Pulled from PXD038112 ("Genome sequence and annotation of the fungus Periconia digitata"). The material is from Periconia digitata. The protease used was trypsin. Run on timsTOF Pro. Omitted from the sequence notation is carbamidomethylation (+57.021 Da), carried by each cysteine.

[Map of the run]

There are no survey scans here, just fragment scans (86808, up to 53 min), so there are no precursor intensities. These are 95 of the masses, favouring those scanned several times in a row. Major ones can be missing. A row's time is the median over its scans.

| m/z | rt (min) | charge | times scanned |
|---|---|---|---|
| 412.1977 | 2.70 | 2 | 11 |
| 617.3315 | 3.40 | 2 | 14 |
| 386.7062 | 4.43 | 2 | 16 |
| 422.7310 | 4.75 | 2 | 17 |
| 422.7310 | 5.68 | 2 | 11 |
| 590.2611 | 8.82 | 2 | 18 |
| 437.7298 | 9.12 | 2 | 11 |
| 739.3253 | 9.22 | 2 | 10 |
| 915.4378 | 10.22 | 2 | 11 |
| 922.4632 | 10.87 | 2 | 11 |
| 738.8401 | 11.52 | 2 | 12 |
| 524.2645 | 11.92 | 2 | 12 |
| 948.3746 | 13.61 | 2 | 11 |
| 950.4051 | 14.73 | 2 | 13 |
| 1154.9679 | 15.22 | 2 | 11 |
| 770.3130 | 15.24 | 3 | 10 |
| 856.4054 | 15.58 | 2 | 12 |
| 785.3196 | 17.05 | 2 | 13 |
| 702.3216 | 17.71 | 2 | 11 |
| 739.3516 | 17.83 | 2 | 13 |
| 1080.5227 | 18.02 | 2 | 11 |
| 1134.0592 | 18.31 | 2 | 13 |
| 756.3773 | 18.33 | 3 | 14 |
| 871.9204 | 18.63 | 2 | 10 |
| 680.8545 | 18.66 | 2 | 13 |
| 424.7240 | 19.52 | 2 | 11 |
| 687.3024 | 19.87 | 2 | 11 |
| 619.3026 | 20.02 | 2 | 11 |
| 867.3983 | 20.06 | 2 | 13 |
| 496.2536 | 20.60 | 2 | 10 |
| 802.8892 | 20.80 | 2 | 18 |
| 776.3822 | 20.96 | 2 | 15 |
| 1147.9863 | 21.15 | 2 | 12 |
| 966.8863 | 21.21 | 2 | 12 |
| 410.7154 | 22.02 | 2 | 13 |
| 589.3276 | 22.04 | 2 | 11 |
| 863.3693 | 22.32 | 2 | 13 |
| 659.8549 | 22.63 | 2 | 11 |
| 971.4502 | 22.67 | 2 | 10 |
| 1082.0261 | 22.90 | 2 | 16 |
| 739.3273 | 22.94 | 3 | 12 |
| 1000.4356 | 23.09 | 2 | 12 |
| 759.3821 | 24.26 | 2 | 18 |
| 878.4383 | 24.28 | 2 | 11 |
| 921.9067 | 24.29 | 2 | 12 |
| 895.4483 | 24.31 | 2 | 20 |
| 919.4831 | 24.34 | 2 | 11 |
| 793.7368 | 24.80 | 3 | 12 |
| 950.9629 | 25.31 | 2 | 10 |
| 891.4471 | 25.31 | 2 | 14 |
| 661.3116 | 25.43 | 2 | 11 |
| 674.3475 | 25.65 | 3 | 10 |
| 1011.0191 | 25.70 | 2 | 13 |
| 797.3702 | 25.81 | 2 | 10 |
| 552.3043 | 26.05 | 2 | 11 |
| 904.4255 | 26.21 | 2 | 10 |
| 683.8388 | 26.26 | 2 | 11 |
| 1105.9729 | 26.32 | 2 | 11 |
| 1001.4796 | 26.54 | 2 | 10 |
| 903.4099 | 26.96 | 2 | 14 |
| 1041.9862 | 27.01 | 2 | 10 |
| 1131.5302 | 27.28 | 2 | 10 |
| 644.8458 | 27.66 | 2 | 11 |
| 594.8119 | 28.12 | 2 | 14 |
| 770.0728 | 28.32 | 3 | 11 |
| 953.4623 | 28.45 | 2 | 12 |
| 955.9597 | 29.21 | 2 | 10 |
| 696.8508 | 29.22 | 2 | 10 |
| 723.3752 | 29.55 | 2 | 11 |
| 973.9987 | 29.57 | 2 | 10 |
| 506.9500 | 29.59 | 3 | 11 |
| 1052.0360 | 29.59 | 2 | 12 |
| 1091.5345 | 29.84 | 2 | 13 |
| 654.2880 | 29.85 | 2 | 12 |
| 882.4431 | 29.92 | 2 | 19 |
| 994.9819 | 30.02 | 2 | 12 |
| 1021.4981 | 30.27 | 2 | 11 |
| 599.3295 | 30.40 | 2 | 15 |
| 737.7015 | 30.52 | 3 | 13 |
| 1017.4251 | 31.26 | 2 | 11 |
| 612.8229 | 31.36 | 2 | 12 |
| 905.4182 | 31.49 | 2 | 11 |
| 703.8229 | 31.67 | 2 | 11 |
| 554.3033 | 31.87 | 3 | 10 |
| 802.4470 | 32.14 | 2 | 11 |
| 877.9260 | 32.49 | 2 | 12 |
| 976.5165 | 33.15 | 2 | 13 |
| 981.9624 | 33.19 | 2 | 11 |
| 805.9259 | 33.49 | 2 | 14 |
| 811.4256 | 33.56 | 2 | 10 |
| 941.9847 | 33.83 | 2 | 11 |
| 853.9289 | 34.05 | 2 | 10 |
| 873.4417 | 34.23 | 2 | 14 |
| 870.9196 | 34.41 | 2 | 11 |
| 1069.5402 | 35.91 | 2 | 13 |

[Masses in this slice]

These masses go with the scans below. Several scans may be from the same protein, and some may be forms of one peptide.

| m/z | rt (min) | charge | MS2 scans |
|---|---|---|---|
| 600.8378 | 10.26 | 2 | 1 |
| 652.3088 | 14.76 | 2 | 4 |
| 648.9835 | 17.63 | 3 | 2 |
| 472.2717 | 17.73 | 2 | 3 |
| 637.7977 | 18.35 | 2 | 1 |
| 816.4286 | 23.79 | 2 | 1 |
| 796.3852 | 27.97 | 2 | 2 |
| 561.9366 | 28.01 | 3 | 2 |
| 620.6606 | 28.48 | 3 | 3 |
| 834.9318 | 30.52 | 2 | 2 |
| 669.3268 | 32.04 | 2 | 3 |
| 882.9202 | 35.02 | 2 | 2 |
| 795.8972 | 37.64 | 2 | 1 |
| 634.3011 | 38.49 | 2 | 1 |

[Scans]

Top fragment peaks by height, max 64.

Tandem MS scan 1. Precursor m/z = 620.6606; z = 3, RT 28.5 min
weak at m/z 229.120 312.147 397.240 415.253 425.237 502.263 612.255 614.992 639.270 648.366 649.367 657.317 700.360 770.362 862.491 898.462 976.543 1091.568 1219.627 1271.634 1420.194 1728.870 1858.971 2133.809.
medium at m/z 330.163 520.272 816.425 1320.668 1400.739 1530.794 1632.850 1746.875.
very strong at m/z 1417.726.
Identified fragments:
229.12: b2
312.15: b3-H2O
330.16: b3
425.24: b4-H2O
502.26: y4-H2O
520.27: y4
614.99: precursor-NH3 3+
648.37: y5
700.36: y13-H2O 2+
816.43: y15 2+
862.49: y7
976.54: y8
1091.57: y9
1219.63: y11
1320.67: y12
1417.73: y13
1530.79: y14
1728.87: y16-H2O
1746.88: y16
Top candidate: IDTLPTGADNTLKPFEK
Estimated confidence: secure, 99%
Other candidates: none in contention
Source protein: Amine oxidase (PDIGIT_LOCUS8164, A0A9W4UI21)

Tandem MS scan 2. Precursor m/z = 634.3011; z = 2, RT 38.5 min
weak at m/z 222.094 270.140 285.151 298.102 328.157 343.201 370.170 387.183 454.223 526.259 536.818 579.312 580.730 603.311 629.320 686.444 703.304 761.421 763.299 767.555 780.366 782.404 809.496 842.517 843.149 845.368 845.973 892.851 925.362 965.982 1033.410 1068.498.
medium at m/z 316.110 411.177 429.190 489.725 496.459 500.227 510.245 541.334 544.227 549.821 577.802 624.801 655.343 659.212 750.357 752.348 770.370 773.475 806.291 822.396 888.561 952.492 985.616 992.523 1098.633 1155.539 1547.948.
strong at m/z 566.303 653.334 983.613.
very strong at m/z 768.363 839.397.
Identified fragments:
298.10: b3-H2O
316.11: b3
387.18: internal SDLA
411.18: b4-H2O
429.19: b4
500.23: b5
566.30: y4
653.33: y5
750.36: y6-H2O
768.36: y6
839.40: y7
952.49: y8
Top candidate: (ac)-ASDLADSPFFR
Estimated confidence: secure, 99%
Other candidates: none in contention
Source protein: COP9 signalosome complex subunit 1 (PDIGIT_LOCUS8760, A0A9W4XP67)

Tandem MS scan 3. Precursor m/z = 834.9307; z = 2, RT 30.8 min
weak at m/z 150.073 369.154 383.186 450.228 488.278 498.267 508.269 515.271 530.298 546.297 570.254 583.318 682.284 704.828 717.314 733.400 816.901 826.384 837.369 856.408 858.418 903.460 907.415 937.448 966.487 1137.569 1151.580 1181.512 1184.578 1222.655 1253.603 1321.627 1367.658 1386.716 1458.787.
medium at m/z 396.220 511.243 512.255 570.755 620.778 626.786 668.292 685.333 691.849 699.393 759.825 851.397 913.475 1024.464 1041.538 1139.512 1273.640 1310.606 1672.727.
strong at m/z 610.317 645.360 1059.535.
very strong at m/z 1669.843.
Identified fragments:
396.22: b4
511.24: b5
610.32: b6
1041.54: y9-H2O
1059.54: y9
1273.64: y11
1386.72: y12
Top candidate: NPALDVPPSEQIFNK
Estimated confidence: uncertain, 45%
Other candidates: none in contention
Source protein: Amine oxidase (PDIGIT_LOCUS8164, A0A9W4UI21), if the peptide is right

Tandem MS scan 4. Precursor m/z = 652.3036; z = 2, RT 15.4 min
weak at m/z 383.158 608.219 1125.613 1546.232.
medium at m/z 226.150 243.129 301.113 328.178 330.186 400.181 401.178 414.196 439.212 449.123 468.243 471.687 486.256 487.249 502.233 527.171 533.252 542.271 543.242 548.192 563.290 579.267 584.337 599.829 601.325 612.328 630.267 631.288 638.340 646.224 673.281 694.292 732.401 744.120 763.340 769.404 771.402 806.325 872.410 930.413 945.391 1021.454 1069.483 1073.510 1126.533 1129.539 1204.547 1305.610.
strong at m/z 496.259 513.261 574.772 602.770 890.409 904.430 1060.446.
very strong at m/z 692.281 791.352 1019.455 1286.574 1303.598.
Identified fragments:
301.11: internal GQD
383.16: b4-NH3
400.18: b4
414.20: internal GQDI
449.12: internal CCGA
513.26: b5
584.34: a6
602.77: y11 2+
612.33: b6
692.28: y6
791.35: y7
904.43: y8
1019.46: y9
1060.45: b10
1204.55: y11
1303.60: precursor
Top candidate: VGQDIVCCGAPK
Estimated confidence: secure, 99%
Other candidates: none in contention
Source protein: Amine oxidase (PDIGIT_LOCUS8164, A0A9W4UI21)

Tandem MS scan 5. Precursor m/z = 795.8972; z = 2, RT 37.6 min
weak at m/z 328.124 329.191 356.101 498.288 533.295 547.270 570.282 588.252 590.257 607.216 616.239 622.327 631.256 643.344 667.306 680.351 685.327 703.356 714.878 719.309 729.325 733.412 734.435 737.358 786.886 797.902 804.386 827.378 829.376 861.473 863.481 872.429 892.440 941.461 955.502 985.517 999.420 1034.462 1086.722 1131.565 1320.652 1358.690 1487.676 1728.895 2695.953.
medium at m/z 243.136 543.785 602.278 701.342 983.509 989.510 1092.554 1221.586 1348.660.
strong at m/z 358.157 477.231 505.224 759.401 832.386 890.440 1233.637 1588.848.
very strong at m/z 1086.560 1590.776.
Identified fragments:
243.14: b2
358.16: b3
477.23: a4
505.22: b4
543.79: y9 2+
602.28: b5
701.34: b6
759.40: y6
786.89: precursor-H2O 2+
804.39: a7
832.39: b7
872.43: y7-H2O
890.44: y7
989.51: y8
1086.56: y9
1233.64: y10
1348.66: y11
1590.78: precursor
Top candidate: IEDFPVMPCEILK
Estimated confidence: secure, 99%
Other candidates: none in contention
Source protein: Amine oxidase (PDIGIT_LOCUS8164, A0A9W4UI21)
Likely co-fragmented peptide: DEEELLQSLSGTIR (2+, m/z 795.39): b5 616.24, b6 729.33, y7 733.41, y8 861.47

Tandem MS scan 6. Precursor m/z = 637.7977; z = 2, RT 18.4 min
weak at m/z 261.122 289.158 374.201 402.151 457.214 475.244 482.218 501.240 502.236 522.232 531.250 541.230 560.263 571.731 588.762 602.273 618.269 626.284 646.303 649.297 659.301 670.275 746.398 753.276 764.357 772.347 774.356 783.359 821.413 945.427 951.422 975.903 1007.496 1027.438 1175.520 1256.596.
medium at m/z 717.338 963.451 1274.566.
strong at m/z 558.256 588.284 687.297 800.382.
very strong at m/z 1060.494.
Identified fragments:
261.12: internal PY
289.16: y2
374.20: internal PYL
501.24: y4
522.23: y9-NH3 2+
541.23: y5-NH3
558.26: y5
560.26: internal PYLEG
670.28: y6-NH3
687.30: y6
717.34: b6
774.36: b7
783.36: y7-NH3
800.38: y7
945.43: y8-H2O
963.45: y8
1060.49: y9
1175.52: y10
Top candidate: VDPYLEGPDNR
Estimated confidence: secure, 99%
Other candidates: none in contention
Source protein: Amine oxidase (PDIGIT_LOCUS8164, A0A9W4UI21)

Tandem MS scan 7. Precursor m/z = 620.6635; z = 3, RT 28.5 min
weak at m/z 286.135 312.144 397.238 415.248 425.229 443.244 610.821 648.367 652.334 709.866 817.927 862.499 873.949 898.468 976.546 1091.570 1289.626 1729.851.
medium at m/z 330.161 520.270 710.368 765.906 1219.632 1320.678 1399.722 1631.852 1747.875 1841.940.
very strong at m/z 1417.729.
The same precursor as scan 1 and at about the same time. Shared peaks include scan 1's y4, y5, y7, y8, y9, y11, y12 and y13.
Identified fragments:
330.16: b3
443.24: b4
520.27: y4
648.37: y5
652.33: y12-NH3 2+
710.37: b14-H2O 2+
765.91: y14 2+
862.50: y7
873.95: y16 2+
976.55: y8
1091.57: y9
1219.63: y11
1320.68: y12
1399.72: y13-H2O
1417.73: y13
1631.85: y15
1729.85: y16-NH3
Top candidate: IDTLPTGADNTLKPFEK
Estimated confidence: secure, 99%
Other candidates: none in contention
Source protein: Amine oxidase (PDIGIT_LOCUS8164, A0A9W4UI21)

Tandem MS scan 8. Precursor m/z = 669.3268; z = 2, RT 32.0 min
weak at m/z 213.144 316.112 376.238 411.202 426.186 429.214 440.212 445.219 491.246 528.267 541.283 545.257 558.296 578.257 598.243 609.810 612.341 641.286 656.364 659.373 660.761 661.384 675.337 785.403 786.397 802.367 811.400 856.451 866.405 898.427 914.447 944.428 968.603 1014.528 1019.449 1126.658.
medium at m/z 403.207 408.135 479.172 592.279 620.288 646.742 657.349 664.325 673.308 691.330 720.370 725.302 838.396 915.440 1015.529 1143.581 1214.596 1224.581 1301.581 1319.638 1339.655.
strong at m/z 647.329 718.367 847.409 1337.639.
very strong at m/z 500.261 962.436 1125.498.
Identified fragments:
316.11: internal DEA
403.21: y3
408.14: internal YDE
479.17: internal YDEA
491.25: b4
500.26: y4
620.29: b5
647.33: y5
673.31: b6-H2O
691.33: b6
718.37: y6
838.40: b7
847.41: y7
944.43: y8-H2O
962.44: y8
1125.50: y9
1224.58: y10
Top candidate: LVYDEAFPMPR
Estimated confidence: secure, 99%
Other candidates: none in contention
Source protein: Amine oxidase (PDIGIT_LOCUS8164, A0A9W4UI21)

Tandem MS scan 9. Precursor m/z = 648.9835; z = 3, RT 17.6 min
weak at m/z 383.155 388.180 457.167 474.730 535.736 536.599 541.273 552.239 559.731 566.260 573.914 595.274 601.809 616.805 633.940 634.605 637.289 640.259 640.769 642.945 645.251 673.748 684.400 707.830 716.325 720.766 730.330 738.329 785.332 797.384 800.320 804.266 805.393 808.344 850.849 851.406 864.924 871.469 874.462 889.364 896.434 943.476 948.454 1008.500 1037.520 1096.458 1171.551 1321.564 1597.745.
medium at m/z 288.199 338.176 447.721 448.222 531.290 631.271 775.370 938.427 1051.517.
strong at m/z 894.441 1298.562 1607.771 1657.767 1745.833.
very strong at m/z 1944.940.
Identified fragments:
288.20: y2
338.18: b3
388.18: b7 2+
447.72: y7 2+
531.29: y4
536.60: y13 3+
707.83: b12 2+
775.37: b7
797.38: y6
894.44: y7
938.43: b8
1051.52: b9
1607.77: y13
1657.77: b14
1944.94: precursor
Top candidate: TVHPPNEYIPEHQDLR
Estimated confidence: probable, 90%
Other candidates: none in contention
Source protein: Amine oxidase (PDIGIT_LOCUS8164, A0A9W4UI21)

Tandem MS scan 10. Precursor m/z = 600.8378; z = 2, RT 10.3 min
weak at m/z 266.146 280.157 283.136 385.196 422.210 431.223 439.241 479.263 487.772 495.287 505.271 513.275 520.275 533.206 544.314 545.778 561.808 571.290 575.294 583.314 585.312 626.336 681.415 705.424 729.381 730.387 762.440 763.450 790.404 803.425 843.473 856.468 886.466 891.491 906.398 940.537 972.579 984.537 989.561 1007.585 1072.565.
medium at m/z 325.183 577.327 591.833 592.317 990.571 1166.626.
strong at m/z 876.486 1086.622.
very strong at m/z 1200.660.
Identified fragments:
325.18: b3
431.22: internal PVAY
495.29: y9 2+
577.33: y5
591.83: precursor-H2O 2+
592.32: precursor-NH3 2+
705.42: y6
762.44: y7
803.43: b8-NH3
876.49: y8
891.49: b9
989.56: y9
1086.62: y10
1200.66: precursor
Top candidate: NPINGKPVAYK
Estimated confidence: secure, 99%
Other candidates: none in contention
Source protein: Amine oxidase (PDIGIT_LOCUS8164, A0A9W4UI21)

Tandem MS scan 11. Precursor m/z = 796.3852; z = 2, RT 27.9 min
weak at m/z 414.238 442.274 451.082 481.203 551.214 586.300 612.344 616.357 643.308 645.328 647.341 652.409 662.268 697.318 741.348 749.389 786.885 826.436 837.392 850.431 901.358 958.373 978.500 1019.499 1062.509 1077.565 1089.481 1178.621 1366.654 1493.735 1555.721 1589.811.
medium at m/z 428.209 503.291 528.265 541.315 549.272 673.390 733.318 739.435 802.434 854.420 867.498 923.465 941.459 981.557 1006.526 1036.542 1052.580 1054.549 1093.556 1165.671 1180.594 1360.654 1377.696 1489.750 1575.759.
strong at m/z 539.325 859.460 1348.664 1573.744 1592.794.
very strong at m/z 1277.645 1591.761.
Identified fragments:
481.20: b5-H2O
503.29: y5
673.39: y7
733.32: b7
802.43: y8
859.46: y9
901.36: b9-H2O
958.37: b10-H2O
1006.53: y10
1089.48: b11
1093.56: y11
1180.59: y12
1277.65: y13
1348.66: y14
1591.76: precursor
Top candidate: ENAPSSFGEGISAGLR
Estimated confidence: secure, 99%
Other candidates: none in contention
Source protein: COP9 signalosome complex subunit 1 (PDIGIT_LOCUS8760, A0A9W4XP67)
Likely co-fragmented peptide: LDAQLANQSIPPAVR (2+, m/z 796.93): b4 428.21, y4 442.27, y5 539.33, y6 652.41, y8 867.50, b9 941.46, y10 1052.58, b10 1054.55

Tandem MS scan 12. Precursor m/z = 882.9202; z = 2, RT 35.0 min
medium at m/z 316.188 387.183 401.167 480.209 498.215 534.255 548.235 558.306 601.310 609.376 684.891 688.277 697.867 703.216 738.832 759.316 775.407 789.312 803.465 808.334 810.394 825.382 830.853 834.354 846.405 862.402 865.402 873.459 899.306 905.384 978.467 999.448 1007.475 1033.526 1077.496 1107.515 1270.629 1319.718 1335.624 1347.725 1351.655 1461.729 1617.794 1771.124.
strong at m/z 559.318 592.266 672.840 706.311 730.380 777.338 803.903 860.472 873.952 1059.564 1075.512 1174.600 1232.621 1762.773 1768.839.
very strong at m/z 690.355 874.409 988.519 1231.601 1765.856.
Identified fragments:
401.17: internal DLGD
534.26: b5
559.32: y5
672.84: y14 2+
690.36: y6
706.31: b7
759.32: b8-H2O
777.34: b8
803.90: y16 2+
834.35: b9
860.47: y8
874.41: precursor-NH3 2+
905.38: b10
988.52: y10
1059.56: y11
1075.51: b12
1174.60: y12
1231.60: y13
Top candidate: SAFDLGDAGAGIMANNLK
Estimated confidence: secure, 99%
Other candidates: none in contention
Source protein: Amine oxidase (PDIGIT_LOCUS8164, A0A9W4UI21)

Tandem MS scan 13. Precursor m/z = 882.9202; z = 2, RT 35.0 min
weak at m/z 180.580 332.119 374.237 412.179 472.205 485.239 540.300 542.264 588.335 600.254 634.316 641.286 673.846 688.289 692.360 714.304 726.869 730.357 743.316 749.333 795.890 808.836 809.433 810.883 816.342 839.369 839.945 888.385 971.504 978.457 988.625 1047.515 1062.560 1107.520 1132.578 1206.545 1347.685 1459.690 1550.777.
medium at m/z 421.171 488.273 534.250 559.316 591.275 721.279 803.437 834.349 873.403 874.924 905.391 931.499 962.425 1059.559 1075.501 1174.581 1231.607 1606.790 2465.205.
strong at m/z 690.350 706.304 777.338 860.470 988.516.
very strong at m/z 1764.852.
Same precursor as scan 12 and at about the same time. Shared peaks include scan 12's b12, y5, y6, y8, y10, y11, y12 and y13.
Identified fragments:
374.24: y3
421.17: b4
488.27: y4
534.25: b5
559.32: y5
591.28: b6
688.29: b7-H2O
690.35: y6
706.30: b7
730.36: y15 2+
777.34: b8
803.44: y7
816.34: b9-H2O
834.35: b9
860.47: y8
905.39: b10
931.50: y9
962.43: b11
971.50: y10-NH3
988.52: y10
1059.56: y11
1075.50: b12
1174.58: y12
1206.55: b13
1231.61: y13
1606.79: y16
1764.85: precursor
Top candidate: SAFDLGDAGAGIMANNLK
Estimated confidence: secure, 99%
Other candidates: none in contention
Source protein: Amine oxidase (PDIGIT_LOCUS8164, A0A9W4UI21)

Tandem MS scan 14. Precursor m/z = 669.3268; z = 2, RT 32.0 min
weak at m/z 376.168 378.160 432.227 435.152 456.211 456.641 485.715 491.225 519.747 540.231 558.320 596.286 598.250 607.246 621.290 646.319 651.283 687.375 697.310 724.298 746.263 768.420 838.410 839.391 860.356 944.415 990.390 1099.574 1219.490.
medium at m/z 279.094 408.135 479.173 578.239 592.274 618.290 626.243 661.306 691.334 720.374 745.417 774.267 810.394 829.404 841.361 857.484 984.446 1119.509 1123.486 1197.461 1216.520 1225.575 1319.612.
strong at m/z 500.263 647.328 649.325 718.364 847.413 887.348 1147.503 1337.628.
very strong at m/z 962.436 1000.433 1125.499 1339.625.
The same precursor as scan 8 and at about the same time. Shared peaks include that scan's b6, b7, y4, y5, y6, y7, y8 and y9.
Identified fragments:
279.09: internal YD
376.17: internal FPM
479.17: internal YDEA
500.26: y4
647.33: y5
691.33: b6
718.36: y6
829.40: y7-H2O
838.41: b7
847.41: y7
944.42: y8-H2O
962.44: y8
1125.50: y9
Top candidate: LVYDEAFPMPR
Estimated confidence: secure, 99%
Other candidates: none in contention
Source protein: Amine oxidase (PDIGIT_LOCUS8164, A0A9W4UI21)

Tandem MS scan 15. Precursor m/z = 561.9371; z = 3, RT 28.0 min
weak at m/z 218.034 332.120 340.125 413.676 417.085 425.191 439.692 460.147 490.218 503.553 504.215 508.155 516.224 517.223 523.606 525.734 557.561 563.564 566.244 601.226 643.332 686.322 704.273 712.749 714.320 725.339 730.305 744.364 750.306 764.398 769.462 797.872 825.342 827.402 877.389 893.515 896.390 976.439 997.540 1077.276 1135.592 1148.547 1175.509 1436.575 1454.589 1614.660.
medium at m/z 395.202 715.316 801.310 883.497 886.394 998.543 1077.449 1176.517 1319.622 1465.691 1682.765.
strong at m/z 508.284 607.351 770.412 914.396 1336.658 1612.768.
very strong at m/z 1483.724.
Identified fragments:
340.13: internal SDH
395.20: y3
508.28: y4
607.35: y5
770.41: y6
797.87: y13-H2O 2+
801.31: b7
883.50: y7
886.39: a8
896.39: b8-H2O
914.40: b8
997.54: y8
1077.45: b9
1176.52: b10
1319.62: y11-NH3
1336.66: y11
1465.69: y12-H2O
1483.72: y12
1612.77: y13
Top candidate: AEFSDHNIYVIGYR
Estimated confidence: secure, 99%
Other candidates: none in contention
Source protein: Amine oxidase (PDIGIT_LOCUS8164, A0A9W4UI21)

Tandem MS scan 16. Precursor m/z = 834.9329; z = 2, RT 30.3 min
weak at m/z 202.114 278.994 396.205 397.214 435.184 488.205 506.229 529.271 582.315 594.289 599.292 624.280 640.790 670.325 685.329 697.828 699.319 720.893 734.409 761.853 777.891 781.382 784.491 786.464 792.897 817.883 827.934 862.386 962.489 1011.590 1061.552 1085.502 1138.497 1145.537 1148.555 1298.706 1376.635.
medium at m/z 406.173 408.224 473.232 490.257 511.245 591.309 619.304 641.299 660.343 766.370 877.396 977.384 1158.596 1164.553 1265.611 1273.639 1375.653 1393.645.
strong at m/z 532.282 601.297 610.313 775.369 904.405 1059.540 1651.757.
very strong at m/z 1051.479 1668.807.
Identified fragments:
408.22: y3
473.23: y8-NH3 2+
511.25: b5
610.31: b6
962.49: y8
1059.54: y9
1148.56: b11
1158.60: y10
1273.64: y11
Top candidate: NPALDVPPSEQIFNK
Estimated confidence: favoured, 70%
Other candidates: none in contention
Source protein: Amine oxidase (PDIGIT_LOCUS8164, A0A9W4UI21), if the peptide is right

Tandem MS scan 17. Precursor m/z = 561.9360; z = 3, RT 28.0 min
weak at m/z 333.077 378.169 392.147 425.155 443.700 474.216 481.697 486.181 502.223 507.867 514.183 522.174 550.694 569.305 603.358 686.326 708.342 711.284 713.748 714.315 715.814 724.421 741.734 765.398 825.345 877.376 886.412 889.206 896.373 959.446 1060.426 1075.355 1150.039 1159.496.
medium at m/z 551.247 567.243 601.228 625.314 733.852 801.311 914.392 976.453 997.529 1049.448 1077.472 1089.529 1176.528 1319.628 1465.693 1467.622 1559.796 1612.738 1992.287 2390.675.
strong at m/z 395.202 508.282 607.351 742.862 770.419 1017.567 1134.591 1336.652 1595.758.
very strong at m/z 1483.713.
The same precursor as scan 15 and at about the same time. The peaks in common include that scan's y3, y4, y5, y6, y8, y11, y12 and y13.
Identified fragments:
378.17: y3-NH3
392.15: b7-H2O 2+
395.20: y3
508.28: y4
607.35: y5
625.31: y10 2+
733.85: y12-NH3 2+
770.42: y6
801.31: b7
896.37: b8-H2O
914.39: b8
997.53: y8
1060.43: b9-NH3
1077.47: b9
1134.59: y9
1159.50: b10-NH3
1176.53: b10
1319.63: y11-NH3
1336.65: y11
1465.69: y12-H2O
1483.71: y12
1595.76: y13-NH3
1612.74: y13
Top candidate: AEFSDHNIYVIGYR
Estimated confidence: secure, 99%
Other candidates: none in contention
Source protein: Amine oxidase (PDIGIT_LOCUS8164, A0A9W4UI21)

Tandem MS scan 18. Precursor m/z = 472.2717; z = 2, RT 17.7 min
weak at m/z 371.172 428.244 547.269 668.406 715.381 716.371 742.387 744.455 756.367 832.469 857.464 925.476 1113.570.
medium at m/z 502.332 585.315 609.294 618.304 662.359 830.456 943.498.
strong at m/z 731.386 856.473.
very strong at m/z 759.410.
Identified fragments:
547.27: y5
618.30: y6
731.39: y7
830.46: y8
Top candidate: IVLADEGVK
Estimated confidence: secure, 99%
Other candidates: none in contention
Source protein: Amine oxidase (PDIGIT_LOCUS8164, A0A9W4UI21)

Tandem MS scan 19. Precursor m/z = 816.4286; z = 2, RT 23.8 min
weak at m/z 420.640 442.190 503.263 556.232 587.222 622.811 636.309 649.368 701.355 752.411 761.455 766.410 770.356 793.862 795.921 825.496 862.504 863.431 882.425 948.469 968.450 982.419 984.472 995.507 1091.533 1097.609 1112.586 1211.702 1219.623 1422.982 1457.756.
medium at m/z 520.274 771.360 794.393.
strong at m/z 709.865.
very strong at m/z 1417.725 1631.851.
Against scan 1, the neutral mass is about 228.12 Da lighter. Recurring here: that scan's y4, y7, y11 and y13.
Identified fragments:
442.19: internal PTGAD
520.27: y4
556.23: internal PTGADN
761.46: y6
770.36: b8
862.50: y7
1112.59: b11
1219.62: y11
1417.73: y13
1631.85: precursor
Top candidate: TLPTGADNTLKPFEK
Estimated confidence: favoured, 75%
Other candidates: none in contention
Source protein: Amine oxidase (PDIGIT_LOCUS8164, A0A9W4UI21), if the peptide is right

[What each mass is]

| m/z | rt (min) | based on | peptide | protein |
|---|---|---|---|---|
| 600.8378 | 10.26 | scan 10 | NPINGKPVAYK | Amine oxidase (A0A9W4UI21) |
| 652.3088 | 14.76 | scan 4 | VGQDIVCCGAPK | Amine oxidase (A0A9W4UI21) |
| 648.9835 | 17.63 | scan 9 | TVHPPNEYIPEHQDLR | Amine oxidase (A0A9W4UI21) |
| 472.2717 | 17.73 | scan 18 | IVLADEGVK | Amine oxidase (A0A9W4UI21) |
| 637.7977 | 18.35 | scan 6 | VDPYLEGPDNR | Amine oxidase (A0A9W4UI21) |
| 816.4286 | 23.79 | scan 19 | TLPTGADNTLKPFEK (uncertain) | Amine oxidase (A0A9W4UI21), if the peptide is right |
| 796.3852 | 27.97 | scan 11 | ENAPSSFGEGISAGLR | COP9 signalosome complex subunit 1 (A0A9W4XP67) |
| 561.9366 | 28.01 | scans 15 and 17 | AEFSDHNIYVIGYR | Amine oxidase (A0A9W4UI21) |
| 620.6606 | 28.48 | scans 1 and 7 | IDTLPTGADNTLKPFEK | Amine oxidase (A0A9W4UI21) |
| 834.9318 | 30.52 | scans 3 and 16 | NPALDVPPSEQIFNK (uncertain) | Amine oxidase (A0A9W4UI21), if the peptide is right |
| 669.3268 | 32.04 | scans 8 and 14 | LVYDEAFPMPR | Amine oxidase (A0A9W4UI21) |
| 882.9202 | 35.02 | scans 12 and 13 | SAFDLGDAGAGIMANNLK | Amine oxidase (A0A9W4UI21) |
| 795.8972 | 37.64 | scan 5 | IEDFPVMPCEILK | Amine oxidase (A0A9W4UI21) |
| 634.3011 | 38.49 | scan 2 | (ac)-ASDLADSPFFR | COP9 signalosome complex subunit 1 (A0A9W4XP67) |

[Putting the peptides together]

- Scans 1, 4, 5, 6, 7, 8, 9, 10, 12, 13, 14, 15, 17 and 18: 10 peptides of Amine oxidase (PDIGIT_LOCUS8164, A0A9W4UI21). These scans cover residues 131-139, 212-228, 230-245, 325-342, 470-491, 533-543, 564-577, 626-638 and 681-692 of its 693 residues. Scans 3, 16 and 19 may belong here too.
- Scans 2 and 11: 2 peptides of COP9 signalosome complex subunit 1 (PDIGIT_LOCUS8760, A0A9W4XP67). These scans cover residues 2-12 and 447-462 of its 471 residues.